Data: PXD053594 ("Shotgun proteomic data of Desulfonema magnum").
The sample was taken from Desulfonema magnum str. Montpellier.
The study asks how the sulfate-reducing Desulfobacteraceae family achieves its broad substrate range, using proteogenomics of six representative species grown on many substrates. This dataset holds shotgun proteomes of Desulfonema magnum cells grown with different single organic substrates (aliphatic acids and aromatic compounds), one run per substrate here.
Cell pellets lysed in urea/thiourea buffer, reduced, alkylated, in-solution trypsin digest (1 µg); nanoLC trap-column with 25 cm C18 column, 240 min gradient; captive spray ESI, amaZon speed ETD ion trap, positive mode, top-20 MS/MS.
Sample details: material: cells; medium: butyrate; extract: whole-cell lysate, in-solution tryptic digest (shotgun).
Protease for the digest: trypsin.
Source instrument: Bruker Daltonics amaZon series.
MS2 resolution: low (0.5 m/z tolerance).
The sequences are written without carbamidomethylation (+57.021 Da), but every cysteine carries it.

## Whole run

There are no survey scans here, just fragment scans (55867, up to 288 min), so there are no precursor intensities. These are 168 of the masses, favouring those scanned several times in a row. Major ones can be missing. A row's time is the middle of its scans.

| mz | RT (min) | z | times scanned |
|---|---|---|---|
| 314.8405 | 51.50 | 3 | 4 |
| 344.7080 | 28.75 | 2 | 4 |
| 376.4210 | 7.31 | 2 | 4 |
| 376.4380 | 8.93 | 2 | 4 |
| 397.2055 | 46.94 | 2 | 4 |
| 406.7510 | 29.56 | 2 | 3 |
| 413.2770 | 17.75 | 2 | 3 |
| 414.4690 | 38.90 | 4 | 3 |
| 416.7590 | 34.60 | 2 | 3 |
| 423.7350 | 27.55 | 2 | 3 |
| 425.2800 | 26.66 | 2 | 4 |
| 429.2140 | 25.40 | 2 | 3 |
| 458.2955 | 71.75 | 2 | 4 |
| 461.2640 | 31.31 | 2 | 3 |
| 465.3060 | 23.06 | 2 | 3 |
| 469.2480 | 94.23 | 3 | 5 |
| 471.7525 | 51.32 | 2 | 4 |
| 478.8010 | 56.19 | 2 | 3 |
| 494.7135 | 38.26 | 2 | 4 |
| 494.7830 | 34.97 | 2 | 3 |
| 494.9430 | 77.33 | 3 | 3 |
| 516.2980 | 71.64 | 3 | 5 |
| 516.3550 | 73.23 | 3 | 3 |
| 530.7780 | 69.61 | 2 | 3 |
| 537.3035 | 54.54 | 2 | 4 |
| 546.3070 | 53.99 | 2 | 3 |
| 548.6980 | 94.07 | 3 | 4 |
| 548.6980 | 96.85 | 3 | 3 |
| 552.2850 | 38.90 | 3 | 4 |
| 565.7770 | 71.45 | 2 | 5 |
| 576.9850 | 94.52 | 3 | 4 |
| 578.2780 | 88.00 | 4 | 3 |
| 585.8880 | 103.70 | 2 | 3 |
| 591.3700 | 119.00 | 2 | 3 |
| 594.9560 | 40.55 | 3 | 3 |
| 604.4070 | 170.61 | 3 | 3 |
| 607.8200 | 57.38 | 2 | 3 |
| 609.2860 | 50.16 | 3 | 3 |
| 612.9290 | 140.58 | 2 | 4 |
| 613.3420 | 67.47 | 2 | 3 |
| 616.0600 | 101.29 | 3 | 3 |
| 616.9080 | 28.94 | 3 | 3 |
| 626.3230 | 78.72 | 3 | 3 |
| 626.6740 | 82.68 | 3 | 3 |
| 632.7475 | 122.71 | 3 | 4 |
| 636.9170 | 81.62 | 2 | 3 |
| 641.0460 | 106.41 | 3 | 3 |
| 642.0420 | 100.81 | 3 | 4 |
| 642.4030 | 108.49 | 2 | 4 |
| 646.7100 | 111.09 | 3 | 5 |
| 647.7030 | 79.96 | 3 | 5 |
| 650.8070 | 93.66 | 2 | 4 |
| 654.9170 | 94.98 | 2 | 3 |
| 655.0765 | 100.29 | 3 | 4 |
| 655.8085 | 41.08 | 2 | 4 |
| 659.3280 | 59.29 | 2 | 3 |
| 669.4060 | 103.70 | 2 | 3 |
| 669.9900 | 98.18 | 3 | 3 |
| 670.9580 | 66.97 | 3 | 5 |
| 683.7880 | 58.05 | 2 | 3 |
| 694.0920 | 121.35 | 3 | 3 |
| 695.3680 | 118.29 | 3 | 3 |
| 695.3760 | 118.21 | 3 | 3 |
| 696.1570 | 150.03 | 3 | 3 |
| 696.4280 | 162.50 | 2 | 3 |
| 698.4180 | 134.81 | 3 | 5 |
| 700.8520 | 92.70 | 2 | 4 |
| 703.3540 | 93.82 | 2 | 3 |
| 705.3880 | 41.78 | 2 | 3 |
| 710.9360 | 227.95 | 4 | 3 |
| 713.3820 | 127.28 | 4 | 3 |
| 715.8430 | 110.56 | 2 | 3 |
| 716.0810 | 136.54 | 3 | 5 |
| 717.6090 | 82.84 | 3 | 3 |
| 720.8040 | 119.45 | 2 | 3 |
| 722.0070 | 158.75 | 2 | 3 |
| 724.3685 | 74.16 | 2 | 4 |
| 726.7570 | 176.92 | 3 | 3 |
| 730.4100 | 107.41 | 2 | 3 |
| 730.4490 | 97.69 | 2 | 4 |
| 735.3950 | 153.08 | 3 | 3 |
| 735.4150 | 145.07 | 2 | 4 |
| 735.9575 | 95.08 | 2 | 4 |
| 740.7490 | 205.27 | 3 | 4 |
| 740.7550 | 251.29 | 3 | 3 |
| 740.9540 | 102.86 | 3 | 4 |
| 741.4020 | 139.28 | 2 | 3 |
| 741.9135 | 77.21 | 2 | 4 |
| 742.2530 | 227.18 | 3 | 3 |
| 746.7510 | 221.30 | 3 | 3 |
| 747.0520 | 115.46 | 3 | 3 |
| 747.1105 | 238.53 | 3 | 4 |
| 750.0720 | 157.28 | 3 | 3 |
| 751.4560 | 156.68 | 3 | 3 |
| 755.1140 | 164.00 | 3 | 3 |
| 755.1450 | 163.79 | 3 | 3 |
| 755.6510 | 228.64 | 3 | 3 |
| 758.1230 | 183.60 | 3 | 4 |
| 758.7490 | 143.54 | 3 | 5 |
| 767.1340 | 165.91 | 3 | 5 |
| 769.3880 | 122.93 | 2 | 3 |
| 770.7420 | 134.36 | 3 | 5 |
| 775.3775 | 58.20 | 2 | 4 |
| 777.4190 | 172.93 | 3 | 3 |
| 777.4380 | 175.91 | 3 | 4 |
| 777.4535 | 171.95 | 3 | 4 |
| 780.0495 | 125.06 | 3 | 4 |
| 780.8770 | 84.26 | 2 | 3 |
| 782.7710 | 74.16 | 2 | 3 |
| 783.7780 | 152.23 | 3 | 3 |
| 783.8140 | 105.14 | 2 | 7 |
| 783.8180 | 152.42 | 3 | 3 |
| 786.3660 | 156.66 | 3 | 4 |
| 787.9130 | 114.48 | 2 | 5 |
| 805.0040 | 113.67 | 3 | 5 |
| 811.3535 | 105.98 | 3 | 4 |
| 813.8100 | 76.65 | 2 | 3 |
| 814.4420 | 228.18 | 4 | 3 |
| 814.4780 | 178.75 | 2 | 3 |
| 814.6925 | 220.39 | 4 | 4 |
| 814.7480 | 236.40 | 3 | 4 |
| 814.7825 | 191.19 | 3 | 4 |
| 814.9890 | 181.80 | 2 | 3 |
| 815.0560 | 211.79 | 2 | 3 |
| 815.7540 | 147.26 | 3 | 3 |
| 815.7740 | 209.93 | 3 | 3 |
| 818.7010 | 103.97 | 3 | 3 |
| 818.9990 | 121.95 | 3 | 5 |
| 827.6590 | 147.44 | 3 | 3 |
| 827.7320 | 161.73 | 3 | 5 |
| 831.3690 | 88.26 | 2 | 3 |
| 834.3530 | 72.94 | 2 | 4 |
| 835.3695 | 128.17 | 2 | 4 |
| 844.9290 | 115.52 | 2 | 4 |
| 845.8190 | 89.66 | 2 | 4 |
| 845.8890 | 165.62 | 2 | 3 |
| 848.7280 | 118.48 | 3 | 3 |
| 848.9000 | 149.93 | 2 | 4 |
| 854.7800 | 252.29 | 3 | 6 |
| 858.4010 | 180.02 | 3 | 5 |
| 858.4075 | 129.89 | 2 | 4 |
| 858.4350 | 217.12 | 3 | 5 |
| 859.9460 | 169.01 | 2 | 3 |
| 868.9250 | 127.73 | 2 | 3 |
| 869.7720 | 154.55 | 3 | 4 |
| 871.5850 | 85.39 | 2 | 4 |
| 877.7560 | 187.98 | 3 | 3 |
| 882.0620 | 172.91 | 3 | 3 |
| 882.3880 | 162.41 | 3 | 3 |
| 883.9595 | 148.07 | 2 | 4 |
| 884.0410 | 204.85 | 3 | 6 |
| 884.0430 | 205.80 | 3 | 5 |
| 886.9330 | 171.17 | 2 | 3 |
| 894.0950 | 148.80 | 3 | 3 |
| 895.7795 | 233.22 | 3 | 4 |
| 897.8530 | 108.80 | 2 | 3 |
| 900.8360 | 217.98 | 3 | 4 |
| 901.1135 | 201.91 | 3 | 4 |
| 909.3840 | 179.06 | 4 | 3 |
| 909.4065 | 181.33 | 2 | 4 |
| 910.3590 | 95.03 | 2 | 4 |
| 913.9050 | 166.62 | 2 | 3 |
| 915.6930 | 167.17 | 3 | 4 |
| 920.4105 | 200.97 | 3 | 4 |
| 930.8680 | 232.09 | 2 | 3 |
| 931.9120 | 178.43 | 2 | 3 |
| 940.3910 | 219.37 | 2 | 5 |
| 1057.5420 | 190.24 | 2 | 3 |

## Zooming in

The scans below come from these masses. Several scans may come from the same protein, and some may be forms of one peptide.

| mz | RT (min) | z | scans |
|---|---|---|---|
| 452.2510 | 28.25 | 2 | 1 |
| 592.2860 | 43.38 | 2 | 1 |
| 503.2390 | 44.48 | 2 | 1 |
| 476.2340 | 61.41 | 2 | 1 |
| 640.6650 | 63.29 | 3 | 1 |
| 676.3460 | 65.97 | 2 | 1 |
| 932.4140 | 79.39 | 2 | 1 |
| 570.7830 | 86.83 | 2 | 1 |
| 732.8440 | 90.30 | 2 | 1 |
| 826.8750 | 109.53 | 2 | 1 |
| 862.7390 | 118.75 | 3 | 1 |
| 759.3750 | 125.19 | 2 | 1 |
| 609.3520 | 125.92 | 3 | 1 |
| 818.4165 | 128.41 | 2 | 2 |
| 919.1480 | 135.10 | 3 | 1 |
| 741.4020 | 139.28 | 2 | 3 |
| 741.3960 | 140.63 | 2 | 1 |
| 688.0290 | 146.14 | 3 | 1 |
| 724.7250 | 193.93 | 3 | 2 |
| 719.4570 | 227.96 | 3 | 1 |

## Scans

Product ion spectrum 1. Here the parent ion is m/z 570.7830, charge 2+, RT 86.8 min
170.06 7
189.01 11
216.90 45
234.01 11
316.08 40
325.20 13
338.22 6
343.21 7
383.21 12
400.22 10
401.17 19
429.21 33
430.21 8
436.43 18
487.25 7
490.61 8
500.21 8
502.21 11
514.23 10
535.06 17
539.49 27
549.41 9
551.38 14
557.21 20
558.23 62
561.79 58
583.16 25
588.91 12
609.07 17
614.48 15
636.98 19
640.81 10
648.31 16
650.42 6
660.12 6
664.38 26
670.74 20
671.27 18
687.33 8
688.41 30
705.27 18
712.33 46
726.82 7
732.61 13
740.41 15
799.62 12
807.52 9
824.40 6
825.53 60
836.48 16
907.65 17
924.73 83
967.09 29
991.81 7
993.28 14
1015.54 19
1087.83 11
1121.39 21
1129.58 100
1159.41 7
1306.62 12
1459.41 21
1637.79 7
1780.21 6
Peak identities: 234.01 y2 +SK; 436.43 y4 +MA; 583.16 y5 +F; 712.33 y6 +E; 825.53 y7 +I; 924.73 y8 +V; 216.90 b2 +SE; 316.08 b3 +V; 429.21 b4 +I; 558.23 b5 +E; 705.27 b6 +F; 836.48 b7 +M; 687.33 b6-H2O; 189.01 a2; 401.17 a4; 561.79 parent-H2O++; 430.21 b4 isotope
Top candidate: SEVIEFMASK (very strong)
From: Electron transfer flavoprotein, subunit beta (BamO, A0A975GRI1)

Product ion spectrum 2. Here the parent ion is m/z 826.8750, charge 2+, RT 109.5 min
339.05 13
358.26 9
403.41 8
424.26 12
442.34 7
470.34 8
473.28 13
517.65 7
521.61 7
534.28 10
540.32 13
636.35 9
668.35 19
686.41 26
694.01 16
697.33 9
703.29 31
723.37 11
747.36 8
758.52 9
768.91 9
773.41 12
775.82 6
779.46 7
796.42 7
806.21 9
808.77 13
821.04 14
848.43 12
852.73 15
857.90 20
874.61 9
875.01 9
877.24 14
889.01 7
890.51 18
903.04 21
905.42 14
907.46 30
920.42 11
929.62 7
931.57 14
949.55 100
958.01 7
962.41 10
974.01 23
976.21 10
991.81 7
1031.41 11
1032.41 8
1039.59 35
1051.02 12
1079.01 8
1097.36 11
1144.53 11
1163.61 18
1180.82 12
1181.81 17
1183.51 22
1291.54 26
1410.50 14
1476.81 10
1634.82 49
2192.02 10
Peak identities: 473.28 y4; 636.35 y5 +Y; 723.37 y6 +S; 949.55 y8 +PE; 1183.51 y10 +SF; 1410.50 y12 +NI; 470.34 b4; 1180.82 b10; 358.26 y3-H2O; 931.57 y8-H2O; 339.05 b3-H2O; 540.32 b5-NH3; 686.41 b6-H2O; 1163.61 b10-NH3; 442.34 a4; 773.41 a7
Top candidate: EINISFPESYPNDK (very strong)
From: Trigger factor (tig, A0A975BN53)

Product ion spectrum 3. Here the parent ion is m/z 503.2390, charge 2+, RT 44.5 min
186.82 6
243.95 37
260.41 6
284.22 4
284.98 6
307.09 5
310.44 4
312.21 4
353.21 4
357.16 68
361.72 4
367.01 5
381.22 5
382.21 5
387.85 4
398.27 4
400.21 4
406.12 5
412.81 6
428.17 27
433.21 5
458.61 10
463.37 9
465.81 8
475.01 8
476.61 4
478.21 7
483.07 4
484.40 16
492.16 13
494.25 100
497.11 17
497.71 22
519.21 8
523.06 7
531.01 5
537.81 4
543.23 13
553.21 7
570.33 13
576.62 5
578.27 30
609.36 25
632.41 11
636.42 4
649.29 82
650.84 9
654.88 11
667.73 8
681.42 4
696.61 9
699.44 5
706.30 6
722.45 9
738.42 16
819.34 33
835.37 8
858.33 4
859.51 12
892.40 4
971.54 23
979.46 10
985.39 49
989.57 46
Peak identities: 307.09 y2 +CK; 406.12 y3 +V; 463.37 y4 +G; 578.27 y5 +D; 649.29 y6 +A; 819.34 y8 +GL; 243.95 b3 +DAG; 357.16 b4 +L; 428.17 b5 +A; 543.23 b6 +D; 699.44 b8 +GV; 681.42 b8-H2O; 400.21 a5; 494.25 parent-H2O++
Top candidate: DAGLADGVCK (very strong)
From: DsrE/F-like protein domain-containing protein (dnm_072240, A0A975BSV2)

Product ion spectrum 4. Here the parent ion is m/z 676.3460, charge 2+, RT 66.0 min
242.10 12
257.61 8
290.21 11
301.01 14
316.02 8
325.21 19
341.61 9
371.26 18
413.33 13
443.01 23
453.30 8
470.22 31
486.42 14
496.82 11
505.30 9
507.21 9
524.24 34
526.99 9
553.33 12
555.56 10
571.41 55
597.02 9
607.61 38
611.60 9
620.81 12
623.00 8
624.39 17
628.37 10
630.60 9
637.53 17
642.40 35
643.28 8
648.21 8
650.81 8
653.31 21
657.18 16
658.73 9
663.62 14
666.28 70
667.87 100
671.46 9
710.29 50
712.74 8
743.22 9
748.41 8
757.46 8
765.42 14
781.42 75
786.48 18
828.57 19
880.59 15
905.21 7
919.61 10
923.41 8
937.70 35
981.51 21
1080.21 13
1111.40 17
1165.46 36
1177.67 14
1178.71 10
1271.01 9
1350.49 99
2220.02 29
Peak identities: 290.21 y2 +DR; 453.30 y3 +Y; 524.24 y4 +A; 710.29 y5 +W; 781.42 y6 +A; 880.59 y7 +V; 981.51 y8 +T; 242.10 b2 +LK; 371.26 b3 +E; 571.41 b5 +TV; 642.40 b6 +A; 828.57 b7 +W; 1177.67 b10 +AYD; 507.21 y4-NH3; 553.33 b5-H2O; 624.39 b6-H2O; 643.28 b6 isotope; 1178.71 b10 isotope
Top candidate: LKETVAWAYDR (very strong)
From: Phenylacetate-coenzyme A ligase (dnm_055680, A0A975BPV6)

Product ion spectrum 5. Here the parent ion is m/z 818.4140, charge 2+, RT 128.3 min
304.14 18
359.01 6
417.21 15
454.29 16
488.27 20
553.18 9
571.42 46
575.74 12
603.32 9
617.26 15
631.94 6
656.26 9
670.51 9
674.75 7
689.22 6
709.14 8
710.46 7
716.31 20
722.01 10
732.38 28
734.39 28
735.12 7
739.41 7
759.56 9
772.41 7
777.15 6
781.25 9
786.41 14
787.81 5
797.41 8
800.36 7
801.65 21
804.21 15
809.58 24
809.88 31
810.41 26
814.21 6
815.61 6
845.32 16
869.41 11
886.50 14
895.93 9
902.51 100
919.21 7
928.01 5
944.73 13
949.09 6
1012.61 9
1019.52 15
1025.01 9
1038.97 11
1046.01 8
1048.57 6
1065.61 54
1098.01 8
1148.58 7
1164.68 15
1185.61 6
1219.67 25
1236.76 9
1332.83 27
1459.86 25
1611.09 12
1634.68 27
Peak identities: 304.14 y2 +ER; 417.21 y3 +I; 488.27 y4 +A; 617.26 y5 +E; 732.38 y6 +D; 845.32 y7 +L; 902.51 y8 +G; 1065.61 y9 +Y; 1164.68 y10 +V; 674.75 y12++ +LA; 710.46 y13++ +A; 571.42 b6; 734.39 b7 +Y; 1019.52 b10 +GLD; 1148.58 b11 +E; 1219.67 b12 +A; 1332.83 b13 +I; 1048.57 y9-NH3; 454.29 b5-H2O; 553.18 b6-H2O; 716.31 b7-H2O; 886.50 b9-H2O; 809.88 parent-H2O++
Top candidate: TDALAVYGLDEAIER (very strong)
From: 2-methylisocitrate lyase (dnm_064600, A0A975BSH6)

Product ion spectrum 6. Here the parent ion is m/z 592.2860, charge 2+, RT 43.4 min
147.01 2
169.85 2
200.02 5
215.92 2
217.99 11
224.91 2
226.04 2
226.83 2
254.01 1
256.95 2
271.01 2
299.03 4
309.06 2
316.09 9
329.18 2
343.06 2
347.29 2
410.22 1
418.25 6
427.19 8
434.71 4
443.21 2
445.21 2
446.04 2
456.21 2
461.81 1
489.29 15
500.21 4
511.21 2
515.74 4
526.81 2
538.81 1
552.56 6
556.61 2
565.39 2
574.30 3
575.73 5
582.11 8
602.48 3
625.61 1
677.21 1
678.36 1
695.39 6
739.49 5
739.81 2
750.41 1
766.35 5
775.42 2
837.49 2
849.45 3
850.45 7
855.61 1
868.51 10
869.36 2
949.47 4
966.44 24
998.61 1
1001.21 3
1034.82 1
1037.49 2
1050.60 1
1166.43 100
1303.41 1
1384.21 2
Peak identities: 147.01 y1 +K; 217.99 y2 +A; 418.25 y4 +AE; 489.29 y5 +A; 602.48 y6 +L; 739.49 y7 +H; 868.51 y8 +E; 434.71 y8++; 316.09 b2 +WE; 582.11 b4 +EH; 695.39 b5 +L; 766.35 b6 +A; 966.44 b8 +AE; 1037.49 b9 +A; 200.02 y2-H2O; 850.45 y8-H2O; 427.19 b3-H2O; 949.47 b8-NH3; 869.36 y8 isotope
Top candidate: WEEHLAAEAK (very strong)
From: DUF4242 (dnm_073450, A0A975BTC4)

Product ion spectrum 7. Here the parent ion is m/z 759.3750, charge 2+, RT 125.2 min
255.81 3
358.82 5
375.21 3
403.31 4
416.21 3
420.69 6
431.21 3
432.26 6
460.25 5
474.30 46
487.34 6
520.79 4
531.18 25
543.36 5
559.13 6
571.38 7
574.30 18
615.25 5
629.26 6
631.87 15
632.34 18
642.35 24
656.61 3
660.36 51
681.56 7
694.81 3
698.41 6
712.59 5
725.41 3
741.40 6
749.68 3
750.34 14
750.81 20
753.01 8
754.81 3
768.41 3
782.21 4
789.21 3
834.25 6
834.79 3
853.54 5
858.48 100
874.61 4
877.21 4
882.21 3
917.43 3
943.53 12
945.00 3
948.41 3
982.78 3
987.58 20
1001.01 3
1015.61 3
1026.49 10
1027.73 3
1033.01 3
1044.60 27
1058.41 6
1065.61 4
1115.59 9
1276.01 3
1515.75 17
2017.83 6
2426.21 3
Peak identities: 474.30 y4; 858.48 y7 +PWT; 987.58 y8 +E; 1115.59 y10 +GA; 631.87 y11++ +F; 681.56 y12++ +V; 403.31 b4; 460.25 b5 +G; 531.18 b6 +A; 660.36 b7 +E; 943.53 b9 +PW; 1044.60 b10 +T; 520.79 y9-H2O++; 642.35 b7-H2O; 1026.49 b10-H2O; 375.21 a4; 432.26 a5; 750.34 parent-H2O++
Top candidate: VGVFGAEPWTPAMR (very strong)
From: Phenylacetate-coenzyme A ligase (dnm_055680, A0A975BPV6)

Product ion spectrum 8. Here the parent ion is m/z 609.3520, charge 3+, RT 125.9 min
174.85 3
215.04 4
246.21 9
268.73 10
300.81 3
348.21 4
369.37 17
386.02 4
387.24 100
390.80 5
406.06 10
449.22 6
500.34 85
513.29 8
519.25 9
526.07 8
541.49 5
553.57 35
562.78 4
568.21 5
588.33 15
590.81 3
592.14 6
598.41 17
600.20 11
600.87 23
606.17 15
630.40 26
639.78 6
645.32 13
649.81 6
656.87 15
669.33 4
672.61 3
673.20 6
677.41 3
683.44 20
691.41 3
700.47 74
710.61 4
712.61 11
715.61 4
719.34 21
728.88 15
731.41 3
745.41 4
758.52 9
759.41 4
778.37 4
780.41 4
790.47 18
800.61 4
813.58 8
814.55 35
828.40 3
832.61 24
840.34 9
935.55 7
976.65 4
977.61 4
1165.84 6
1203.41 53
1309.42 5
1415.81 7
Peak identities: 246.21 y2 +VK; 630.40 y6; 800.61 y8 +VA; 656.87 y14++; 700.47 y15++ +S; 728.88 y16++ +G; 778.37 y17++ +V; 369.37 b4; 406.06 b10++; 562.78 b13++ +LTV; 598.41 b14++ +A; 790.47 b18++; 840.34 b19++ +V; 683.44 y7-H2O; 691.41 y15-H2O++; 553.57 b13-H2O++
Top candidate: VAVVGSGPSGLTVAGDLVVK at M+1 (strong)
From: Glutamate synthase (NADPH), homotetrameric (dnm_073720, A0A975BU42)

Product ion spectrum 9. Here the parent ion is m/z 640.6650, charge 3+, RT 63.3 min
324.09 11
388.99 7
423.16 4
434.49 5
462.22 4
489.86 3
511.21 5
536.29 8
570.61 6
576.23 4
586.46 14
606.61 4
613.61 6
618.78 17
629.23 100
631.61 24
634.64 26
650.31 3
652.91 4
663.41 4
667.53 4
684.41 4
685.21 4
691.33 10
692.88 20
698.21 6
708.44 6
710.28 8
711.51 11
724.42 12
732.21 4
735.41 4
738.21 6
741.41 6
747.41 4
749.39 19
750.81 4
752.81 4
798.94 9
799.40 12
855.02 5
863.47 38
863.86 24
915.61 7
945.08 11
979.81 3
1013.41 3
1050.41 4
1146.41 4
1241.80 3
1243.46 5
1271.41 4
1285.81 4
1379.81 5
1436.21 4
Peak identities: 586.46 y6; 434.49 y9++ +SGH; 692.88 y13++; 749.39 y14++ +I; 799.40 y15++ +V; 863.47 y16++ +E; 324.09 b3 +GHE; 423.16 b4 +V; 536.29 b5 +I; 724.42 b13++; 752.81 b14++ +G
Top candidate: GHEVIVCEESGHIGGLAR (very strong)
From: NADH:flavin oxidoreductase/NADH oxidase family protein (dnm_012970, A0A975BH24)

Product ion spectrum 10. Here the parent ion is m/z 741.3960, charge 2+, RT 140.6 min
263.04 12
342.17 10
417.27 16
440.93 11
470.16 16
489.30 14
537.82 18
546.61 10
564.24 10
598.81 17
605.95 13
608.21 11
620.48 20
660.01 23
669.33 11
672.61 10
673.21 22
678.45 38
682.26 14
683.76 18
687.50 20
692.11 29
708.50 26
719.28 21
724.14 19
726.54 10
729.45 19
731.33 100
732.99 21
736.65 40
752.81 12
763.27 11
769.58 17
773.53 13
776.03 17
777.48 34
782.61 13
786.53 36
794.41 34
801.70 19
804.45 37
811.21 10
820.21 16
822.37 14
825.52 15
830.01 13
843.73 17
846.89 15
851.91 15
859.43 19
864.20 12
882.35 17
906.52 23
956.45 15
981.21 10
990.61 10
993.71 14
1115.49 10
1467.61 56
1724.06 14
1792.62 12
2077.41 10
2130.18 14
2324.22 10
Peak identities: 417.27 y3 +LER; 564.24 y4 +F; 678.45 y5 +N; 777.48 y6 +V; 906.52 y7 +E; 993.71 y8 +S; 620.48 y10++ +VF; 342.17 b3 +EIV; 489.30 b4 +F; 804.45 b7 +SEV; 687.50 b6-H2O; 786.53 b7-H2O
Top candidate: EIVFSEVNFLER (very strong)
From: Glutamate synthase (NADPH), homotetrameric (dnm_073720, A0A975BU42)

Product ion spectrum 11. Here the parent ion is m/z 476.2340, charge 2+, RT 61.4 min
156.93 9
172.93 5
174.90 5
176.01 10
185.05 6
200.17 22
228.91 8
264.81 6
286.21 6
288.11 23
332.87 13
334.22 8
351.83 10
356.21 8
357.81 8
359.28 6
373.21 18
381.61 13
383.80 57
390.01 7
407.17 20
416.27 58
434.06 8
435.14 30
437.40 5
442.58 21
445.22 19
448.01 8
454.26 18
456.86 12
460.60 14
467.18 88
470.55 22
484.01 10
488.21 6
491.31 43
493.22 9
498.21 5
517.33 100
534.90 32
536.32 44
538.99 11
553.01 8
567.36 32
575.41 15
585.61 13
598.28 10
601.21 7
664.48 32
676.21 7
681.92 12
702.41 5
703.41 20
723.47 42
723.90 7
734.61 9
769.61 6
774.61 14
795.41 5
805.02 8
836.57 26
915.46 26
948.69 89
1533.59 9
Peak identities: 174.90 y1 +R; 359.28 y3 +AI; 416.27 y4 +G; 517.33 y5 +T; 664.48 y6 +F; 332.87 y6++; 836.57 y8 +GD; 172.93 b2 +DG; 435.14 b4 +DF; 536.32 b5 +T; 575.41 b6-H2O; 407.17 a4; 288.11 b3 or y2; 467.18 parent-H2O++
Top candidate: DGDFTGAIR (very strong)
From: Glutamate synthase (NADPH), homotetrameric (dnm_073720, A0A975BU42)

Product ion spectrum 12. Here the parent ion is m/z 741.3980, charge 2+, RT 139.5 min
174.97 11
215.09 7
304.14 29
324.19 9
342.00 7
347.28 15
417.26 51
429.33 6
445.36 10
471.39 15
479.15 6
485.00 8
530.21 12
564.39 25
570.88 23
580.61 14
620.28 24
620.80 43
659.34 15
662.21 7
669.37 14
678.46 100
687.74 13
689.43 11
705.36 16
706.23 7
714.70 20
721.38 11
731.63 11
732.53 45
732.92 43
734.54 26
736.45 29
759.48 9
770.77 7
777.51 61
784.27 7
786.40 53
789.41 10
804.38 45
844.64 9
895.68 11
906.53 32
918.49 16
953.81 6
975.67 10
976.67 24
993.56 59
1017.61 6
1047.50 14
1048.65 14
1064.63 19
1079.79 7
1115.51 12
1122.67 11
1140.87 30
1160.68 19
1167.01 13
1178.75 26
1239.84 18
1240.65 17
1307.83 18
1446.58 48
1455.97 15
Same precursor as scan 10. Shared peaks include that scan's b7, y3, y4, y5, y6, y7, y8 and y10++.
Peak identities: 174.97 y1 +R; 304.14 y2 +E; 417.26 y3 +L; 564.39 y4 +F; 678.46 y5 +N; 777.51 y6 +V; 906.53 y7 +E; 993.56 y8 +S; 1140.87 y9 +F; 570.88 y9++; 1239.84 y10 +V; 620.80 y10++; 705.36 b6; 804.38 b7 +V; 918.49 b8 +N; 1178.75 b10 +FL; 1307.83 b11 +E; 759.48 y6-H2O; 1122.67 y9-H2O; 324.19 b3-H2O; 471.39 b4-H2O; 786.40 b7-H2O; 1047.50 b9-H2O; 1160.68 b10-H2O; 215.09 a2; 732.53 parent-H2O++; 706.23 b6 isotope; 1240.65 y10 isotope
Top candidate: EIVFSEVNFLER (very strong)
From: Glutamate synthase (NADPH), homotetrameric (dnm_073720, A0A975BU42)

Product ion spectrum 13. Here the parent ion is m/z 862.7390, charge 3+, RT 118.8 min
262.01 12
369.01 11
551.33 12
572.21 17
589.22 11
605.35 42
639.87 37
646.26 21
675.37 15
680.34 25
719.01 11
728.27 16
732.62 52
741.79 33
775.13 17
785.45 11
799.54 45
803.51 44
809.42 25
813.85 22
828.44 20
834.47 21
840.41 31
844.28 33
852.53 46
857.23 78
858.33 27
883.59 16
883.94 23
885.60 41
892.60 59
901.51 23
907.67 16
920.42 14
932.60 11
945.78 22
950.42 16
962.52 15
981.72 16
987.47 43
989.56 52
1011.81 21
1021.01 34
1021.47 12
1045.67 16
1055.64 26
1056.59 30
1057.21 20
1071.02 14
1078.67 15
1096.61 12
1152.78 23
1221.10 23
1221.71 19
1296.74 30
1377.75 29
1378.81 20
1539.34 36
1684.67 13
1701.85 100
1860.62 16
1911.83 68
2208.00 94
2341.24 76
Peak identities: 675.37 y5; 803.51 y6 +Q; 989.56 y8 +SV; 646.26 y10++ +WD; 1377.75 y11 +S; 1701.85 y14 +PNI; 987.47 y16++ +RD; 1055.64 y17++ +H; 813.85 y20+++ +MVV; 885.60 b7; 1096.61 b9 +PN; 605.35 b10++ +I; 1296.74 b11 +S; 741.79 b12++ +W; 799.54 b13++ +D; 892.60 b15++ +SV; 1021.01 b17++ +QE; 2341.24 b19 +NW; 785.45 y6-H2O; 639.87 b11-H2O++; 883.59 b15-H2O++; 857.23 parent-H2O+++; 1378.81 y11 isotope
Top candidate: FMVVHRDPNISWDSVQENWVK (very strong)
From: DUF4242 (dnm_073450, A0A975BTC4)

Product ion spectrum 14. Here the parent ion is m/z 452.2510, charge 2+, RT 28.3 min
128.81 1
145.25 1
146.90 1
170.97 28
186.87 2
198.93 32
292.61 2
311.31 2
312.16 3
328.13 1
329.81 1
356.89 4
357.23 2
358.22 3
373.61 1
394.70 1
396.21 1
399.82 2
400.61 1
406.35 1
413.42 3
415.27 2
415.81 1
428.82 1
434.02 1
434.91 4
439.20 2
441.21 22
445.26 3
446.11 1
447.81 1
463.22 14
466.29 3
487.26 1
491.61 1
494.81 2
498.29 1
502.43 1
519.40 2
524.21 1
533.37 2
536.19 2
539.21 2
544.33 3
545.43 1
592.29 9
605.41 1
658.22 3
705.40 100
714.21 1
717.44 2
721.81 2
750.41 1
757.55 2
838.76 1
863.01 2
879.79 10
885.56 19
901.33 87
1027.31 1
Peak identities: 463.22 y5; 592.29 y6 +E; 705.40 y7 +I; 198.93 b2 +VV; 312.16 b3 +I; 441.21 b4 +E; 445.26 y5-H2O; 170.97 a2
Top candidate: VVIEGSATK (moderate)
From: DsrE/F-like protein domain-containing protein (dnm_072240, A0A975BSV2), if the peptide is right

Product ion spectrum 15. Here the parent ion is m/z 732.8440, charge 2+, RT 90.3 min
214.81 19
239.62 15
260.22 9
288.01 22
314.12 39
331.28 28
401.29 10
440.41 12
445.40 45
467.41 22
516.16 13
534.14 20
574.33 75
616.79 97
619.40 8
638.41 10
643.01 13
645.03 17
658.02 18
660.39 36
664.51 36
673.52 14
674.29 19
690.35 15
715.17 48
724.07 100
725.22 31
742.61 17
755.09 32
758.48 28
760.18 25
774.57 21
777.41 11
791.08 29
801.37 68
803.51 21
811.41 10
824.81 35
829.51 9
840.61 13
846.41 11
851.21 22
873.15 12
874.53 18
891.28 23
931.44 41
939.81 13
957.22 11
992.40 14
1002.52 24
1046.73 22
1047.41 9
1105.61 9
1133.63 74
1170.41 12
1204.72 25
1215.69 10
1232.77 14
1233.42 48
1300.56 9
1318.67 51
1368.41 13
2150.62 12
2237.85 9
Peak identities: 260.22 y2 +LK; 331.28 y3 +A; 445.40 y4 +N; 574.33 y5 +E; 673.52 y6 +V; 931.44 y8 +EE; 1046.73 y9 +D; 1133.63 y10 +S; 1232.77 y11 +V; 616.79 y11++; 534.14 b5; 891.28 b8 +EEV; 1318.67 b12; 1215.69 y11-NH3; 314.12 b3-H2O; 401.29 b4-H2O; 516.16 b5-H2O; 1002.52 b9-H2O; 1300.56 b12-H2O; 992.40 a9; 724.07 parent-H2O++
Top candidate: MTVSDEEVENALK (very strong)
From: Trigger factor (tig, A0A975BN53)

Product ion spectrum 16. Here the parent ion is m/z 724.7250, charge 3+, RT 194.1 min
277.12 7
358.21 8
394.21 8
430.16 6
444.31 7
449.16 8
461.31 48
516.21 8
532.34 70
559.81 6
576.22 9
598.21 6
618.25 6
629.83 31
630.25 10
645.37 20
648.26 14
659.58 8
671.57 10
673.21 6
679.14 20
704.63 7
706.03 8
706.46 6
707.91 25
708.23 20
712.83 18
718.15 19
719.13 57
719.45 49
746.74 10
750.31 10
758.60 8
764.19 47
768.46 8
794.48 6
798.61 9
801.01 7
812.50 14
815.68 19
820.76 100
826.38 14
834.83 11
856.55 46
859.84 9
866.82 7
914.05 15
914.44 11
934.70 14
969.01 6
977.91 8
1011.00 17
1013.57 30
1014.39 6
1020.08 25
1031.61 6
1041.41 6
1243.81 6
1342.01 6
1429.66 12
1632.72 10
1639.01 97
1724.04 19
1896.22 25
Peak identities: 461.31 y4; 532.34 y5 +A; 645.37 y6 +L; 758.60 y7 +L; 815.68 y8 +G; 914.44 y9 +V; 1724.04 y17; 1896.22 y19 +GD; 277.12 b2 +FE; 449.16 b4 +GD; 1031.61 b10; 516.21 b10++; 629.83 b12++ +QV; 707.91 b14++ +VG; 764.19 b15++ +L; 820.76 b16++ +L; 856.55 b17++ +A; 977.91 b19++ +NE; 444.31 y4-NH3; 798.61 y8-NH3; 969.01 b19-H2O++; 719.13 parent-H2O+++
Top candidate: FEGDPAEITAQVVGLLANEAK (very strong)
From: Electron transfer flavoprotein, subunit beta (BamO, A0A975GRI1)

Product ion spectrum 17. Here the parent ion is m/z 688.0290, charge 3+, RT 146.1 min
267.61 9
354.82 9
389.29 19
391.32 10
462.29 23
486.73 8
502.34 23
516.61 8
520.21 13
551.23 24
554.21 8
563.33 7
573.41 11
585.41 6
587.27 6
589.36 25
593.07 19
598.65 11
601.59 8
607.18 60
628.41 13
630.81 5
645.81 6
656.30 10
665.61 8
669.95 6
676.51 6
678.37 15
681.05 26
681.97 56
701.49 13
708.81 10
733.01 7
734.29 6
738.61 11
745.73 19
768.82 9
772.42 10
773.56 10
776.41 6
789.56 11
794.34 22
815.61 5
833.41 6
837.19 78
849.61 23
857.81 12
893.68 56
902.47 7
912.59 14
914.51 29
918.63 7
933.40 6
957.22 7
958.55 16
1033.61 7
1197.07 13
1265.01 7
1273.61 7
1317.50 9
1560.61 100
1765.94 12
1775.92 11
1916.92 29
Peak identities: 389.29 y3 +LEK; 502.34 y4 +L; 573.41 y5 +A; 849.61 y7 +FE; 645.81 y11++; 772.42 b6; 486.73 b8++ +AE; 551.23 b9++ +Q; 607.18 b10++ +I; 681.05 b11++ +F; 745.73 b12++ +E; 1560.61 b13 +A; 837.19 b14++ +L; 893.68 b15++ +L; 958.55 b16++ +E; 601.59 y10-H2O++; 1273.61 y11-NH3; 681.97 parent-H2O+++
Top candidate: RTEQEQAEQIFEALLEK (very strong)
From: Trigger factor (tig, A0A975BN53)

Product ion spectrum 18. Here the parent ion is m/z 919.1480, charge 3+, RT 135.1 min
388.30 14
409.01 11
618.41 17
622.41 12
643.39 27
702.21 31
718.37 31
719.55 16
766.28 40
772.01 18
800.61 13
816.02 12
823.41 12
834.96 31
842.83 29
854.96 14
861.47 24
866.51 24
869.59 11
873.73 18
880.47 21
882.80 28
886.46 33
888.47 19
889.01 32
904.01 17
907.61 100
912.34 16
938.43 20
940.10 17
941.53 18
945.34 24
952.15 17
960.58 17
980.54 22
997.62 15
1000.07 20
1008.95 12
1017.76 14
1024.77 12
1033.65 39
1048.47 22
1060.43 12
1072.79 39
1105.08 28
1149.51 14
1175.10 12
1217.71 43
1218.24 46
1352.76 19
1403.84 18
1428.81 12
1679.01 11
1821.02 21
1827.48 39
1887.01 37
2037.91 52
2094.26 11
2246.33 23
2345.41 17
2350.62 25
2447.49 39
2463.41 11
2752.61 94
Peak identities: 718.37 y6; 980.54 y8 +VY; 1403.84 y13; 702.21 y13++; 766.28 y14++ +K; 834.96 y15++ +H; 1887.01 y17 +AF; 1008.95 y18++ +E; 2246.33 y20 +VM; 409.01 b4; 869.59 b8; 1352.76 b12; 888.47 b17++; 938.43 b18++ +V; 2037.91 b19 +Y; 1048.47 b20++ +G; 1217.71 b23++ +IPE; 861.47 b24+++ +F; 643.39 y5-H2O; 912.34 a9; 719.55 y6 isotope
Top candidate: GHDVTVMEAFHKPGGVLVYGIPEFR (very strong)
From: Glutamate synthase (NADPH), homotetrameric (dnm_073720, A0A975BU42)

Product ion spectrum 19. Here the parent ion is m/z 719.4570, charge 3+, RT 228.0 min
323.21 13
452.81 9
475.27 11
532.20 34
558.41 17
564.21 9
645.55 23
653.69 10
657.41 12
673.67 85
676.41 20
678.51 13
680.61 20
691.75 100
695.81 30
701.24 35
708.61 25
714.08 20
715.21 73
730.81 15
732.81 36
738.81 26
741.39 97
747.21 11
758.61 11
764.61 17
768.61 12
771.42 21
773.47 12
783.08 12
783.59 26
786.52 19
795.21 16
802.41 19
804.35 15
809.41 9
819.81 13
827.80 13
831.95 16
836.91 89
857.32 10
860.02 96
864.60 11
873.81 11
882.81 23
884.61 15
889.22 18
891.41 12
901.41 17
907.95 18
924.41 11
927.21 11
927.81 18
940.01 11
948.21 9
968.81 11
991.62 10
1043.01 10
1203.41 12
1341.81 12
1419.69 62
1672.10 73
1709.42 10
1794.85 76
Peak identities: no assignments
Top candidate: unidentified

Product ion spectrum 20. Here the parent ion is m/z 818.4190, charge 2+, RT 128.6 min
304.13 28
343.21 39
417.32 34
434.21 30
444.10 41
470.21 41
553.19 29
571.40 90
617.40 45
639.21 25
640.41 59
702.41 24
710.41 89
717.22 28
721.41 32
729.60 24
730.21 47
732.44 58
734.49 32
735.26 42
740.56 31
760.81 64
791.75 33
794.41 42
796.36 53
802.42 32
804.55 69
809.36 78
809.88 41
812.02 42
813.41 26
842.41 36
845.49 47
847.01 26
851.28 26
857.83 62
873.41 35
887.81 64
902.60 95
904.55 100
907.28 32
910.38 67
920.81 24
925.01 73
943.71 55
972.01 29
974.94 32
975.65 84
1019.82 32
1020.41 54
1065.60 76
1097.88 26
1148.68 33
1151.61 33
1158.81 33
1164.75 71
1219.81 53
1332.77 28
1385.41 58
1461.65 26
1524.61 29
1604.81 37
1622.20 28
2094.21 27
The same precursor as scan 5 and at about the same time. Shared peaks include scan 5's y3, y5, y6, y7, y8, y9, y10 and y13++.
Peak identities: 304.13 y2 +ER; 417.32 y3 +I; 617.40 y5 +EA; 732.44 y6 +D; 845.49 y7 +L; 902.60 y8 +G; 1065.60 y9 +Y; 1164.75 y10 +V; 710.41 y13++ +ALA; 571.40 b6; 734.49 b7 +Y; 904.55 b9 +GL; 1148.68 b11 +DE; 1219.81 b12 +A; 1332.77 b13 +I; 1461.65 b14 +E; 809.36 parent-H2O++
Top candidate: TDALAVYGLDEAIER (very strong)
From: 2-methylisocitrate lyase (dnm_064600, A0A975BSH6)

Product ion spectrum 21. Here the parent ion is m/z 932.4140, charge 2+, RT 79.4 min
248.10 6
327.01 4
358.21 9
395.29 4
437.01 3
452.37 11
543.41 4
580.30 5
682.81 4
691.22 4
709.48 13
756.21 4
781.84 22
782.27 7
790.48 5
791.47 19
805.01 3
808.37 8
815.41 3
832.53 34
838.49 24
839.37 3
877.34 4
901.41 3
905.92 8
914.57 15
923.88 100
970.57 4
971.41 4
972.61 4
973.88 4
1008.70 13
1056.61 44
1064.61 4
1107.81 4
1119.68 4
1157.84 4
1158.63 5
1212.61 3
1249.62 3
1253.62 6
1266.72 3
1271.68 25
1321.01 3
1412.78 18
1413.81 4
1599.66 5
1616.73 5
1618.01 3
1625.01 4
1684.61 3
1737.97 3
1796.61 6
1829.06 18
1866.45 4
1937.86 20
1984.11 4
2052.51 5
Peak identities: 248.10 y2 +TK; 395.29 y3 +F; 452.37 y4 +G; 580.30 y5 +Q; 709.48 y6 +E; 838.49 y7 +E; 1056.61 y9 +SM; 1271.68 y11 +NT; 781.84 y13++ +YQ; 832.53 y14++ +T; 808.37 b7; 1412.78 b12; 1616.73 b14 +GF; 1253.62 y11-H2O; 790.48 b7-H2O; 791.47 b7-NH3; 877.34 b8-H2O; 1008.70 b9-H2O; 1266.72 b11-H2O; 1599.66 b14-NH3; 923.88 parent-H2O++; 839.37 y7 isotope; 1413.81 b12 isotope
Top candidate: SLTYQNTSMEEQGFTK (very strong)
From: Trigger factor (tig, A0A975BN53)

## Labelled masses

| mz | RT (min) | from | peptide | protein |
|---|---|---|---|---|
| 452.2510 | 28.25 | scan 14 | VVIEGSATK (uncertain) | DsrE/F-like protein domain-containing protein (A0A975BSV2), if the peptide is right |
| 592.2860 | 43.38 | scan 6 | WEEHLAAEAK | DUF4242 (A0A975BTC4) |
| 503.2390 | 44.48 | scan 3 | DAGLADGVCK | DsrE/F-like protein domain-containing protein (A0A975BSV2) |
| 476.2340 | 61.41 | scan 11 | DGDFTGAIR | Glutamate synthase (NADPH), homotetrameric (A0A975BU42) |
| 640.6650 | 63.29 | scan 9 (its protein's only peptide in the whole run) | GHEVIVCEESGHIGGLAR | NADH:flavin oxidoreductase/NADH oxidase family protein (A0A975BH24) (rests on one peptide) |
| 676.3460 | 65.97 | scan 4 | LKETVAWAYDR | Phenylacetate-coenzyme A ligase (A0A975BPV6) |
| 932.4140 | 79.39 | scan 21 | SLTYQNTSMEEQGFTK | tig |
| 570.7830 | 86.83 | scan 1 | SEVIEFMASK | BamO |
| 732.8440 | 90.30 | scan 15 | MTVSDEEVENALK | tig |
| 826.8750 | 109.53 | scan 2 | EINISFPESYPNDK | tig |
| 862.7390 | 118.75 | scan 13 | FMVVHRDPNISWDSVQENWVK | DUF4242 (A0A975BTC4) |
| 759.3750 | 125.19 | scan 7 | VGVFGAEPWTPAMR | Phenylacetate-coenzyme A ligase (A0A975BPV6) |
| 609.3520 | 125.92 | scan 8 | VAVVGSGPSGLTVAGDLVVK at M+1 | Glutamate synthase (NADPH), homotetrameric (A0A975BU42) |
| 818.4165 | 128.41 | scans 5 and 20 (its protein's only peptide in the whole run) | TDALAVYGLDEAIER | 2-methylisocitrate lyase (A0A975BSH6) (rests on one peptide) |
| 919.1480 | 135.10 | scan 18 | GHDVTVMEAFHKPGGVLVYGIPEFR | Glutamate synthase (NADPH), homotetrameric (A0A975BU42) |
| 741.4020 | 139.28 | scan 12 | EIVFSEVNFLER | Glutamate synthase (NADPH), homotetrameric (A0A975BU42) |
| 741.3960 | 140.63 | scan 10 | EIVFSEVNFLER | Glutamate synthase (NADPH), homotetrameric (A0A975BU42) |
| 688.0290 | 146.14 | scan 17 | RTEQEQAEQIFEALLEK | tig |
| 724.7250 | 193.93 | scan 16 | FEGDPAEITAQVVGLLANEAK | BamO |
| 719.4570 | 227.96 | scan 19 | unlabelled | - |

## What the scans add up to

- Scans 1 and 16: 2 peptides of Electron transfer flavoprotein, subunit beta (BamO, A0A975GRI1). These scans cover residues 221-230 and 238-258 of its 260 residues.
- Scans 2, 15, 17 and 21: 4 peptides of Trigger factor (tig, A0A975BN53). These scans cover residues 215-228, 282-298, 322-337 and 367-379 of its 430 residues.
- Scans 4 and 7: 2 peptides of Phenylacetate-coenzyme A ligase (dnm_055680, A0A975BPV6). These scans cover residues 23-33 and 206-219 of its 433 residues.
- Scans 6 and 13: 2 peptides of DUF4242 (dnm_073450, A0A975BTC4). These scans cover residues 7-27 and 89-98 of its 104 residues.
- Scans 8, 10, 11, 12 and 18: 4 peptides of Glutamate synthase (NADPH), homotetrameric (dnm_073720, A0A975BU42). These scans cover residues 74-82, 149-193 and 197-208 of its 470 residues.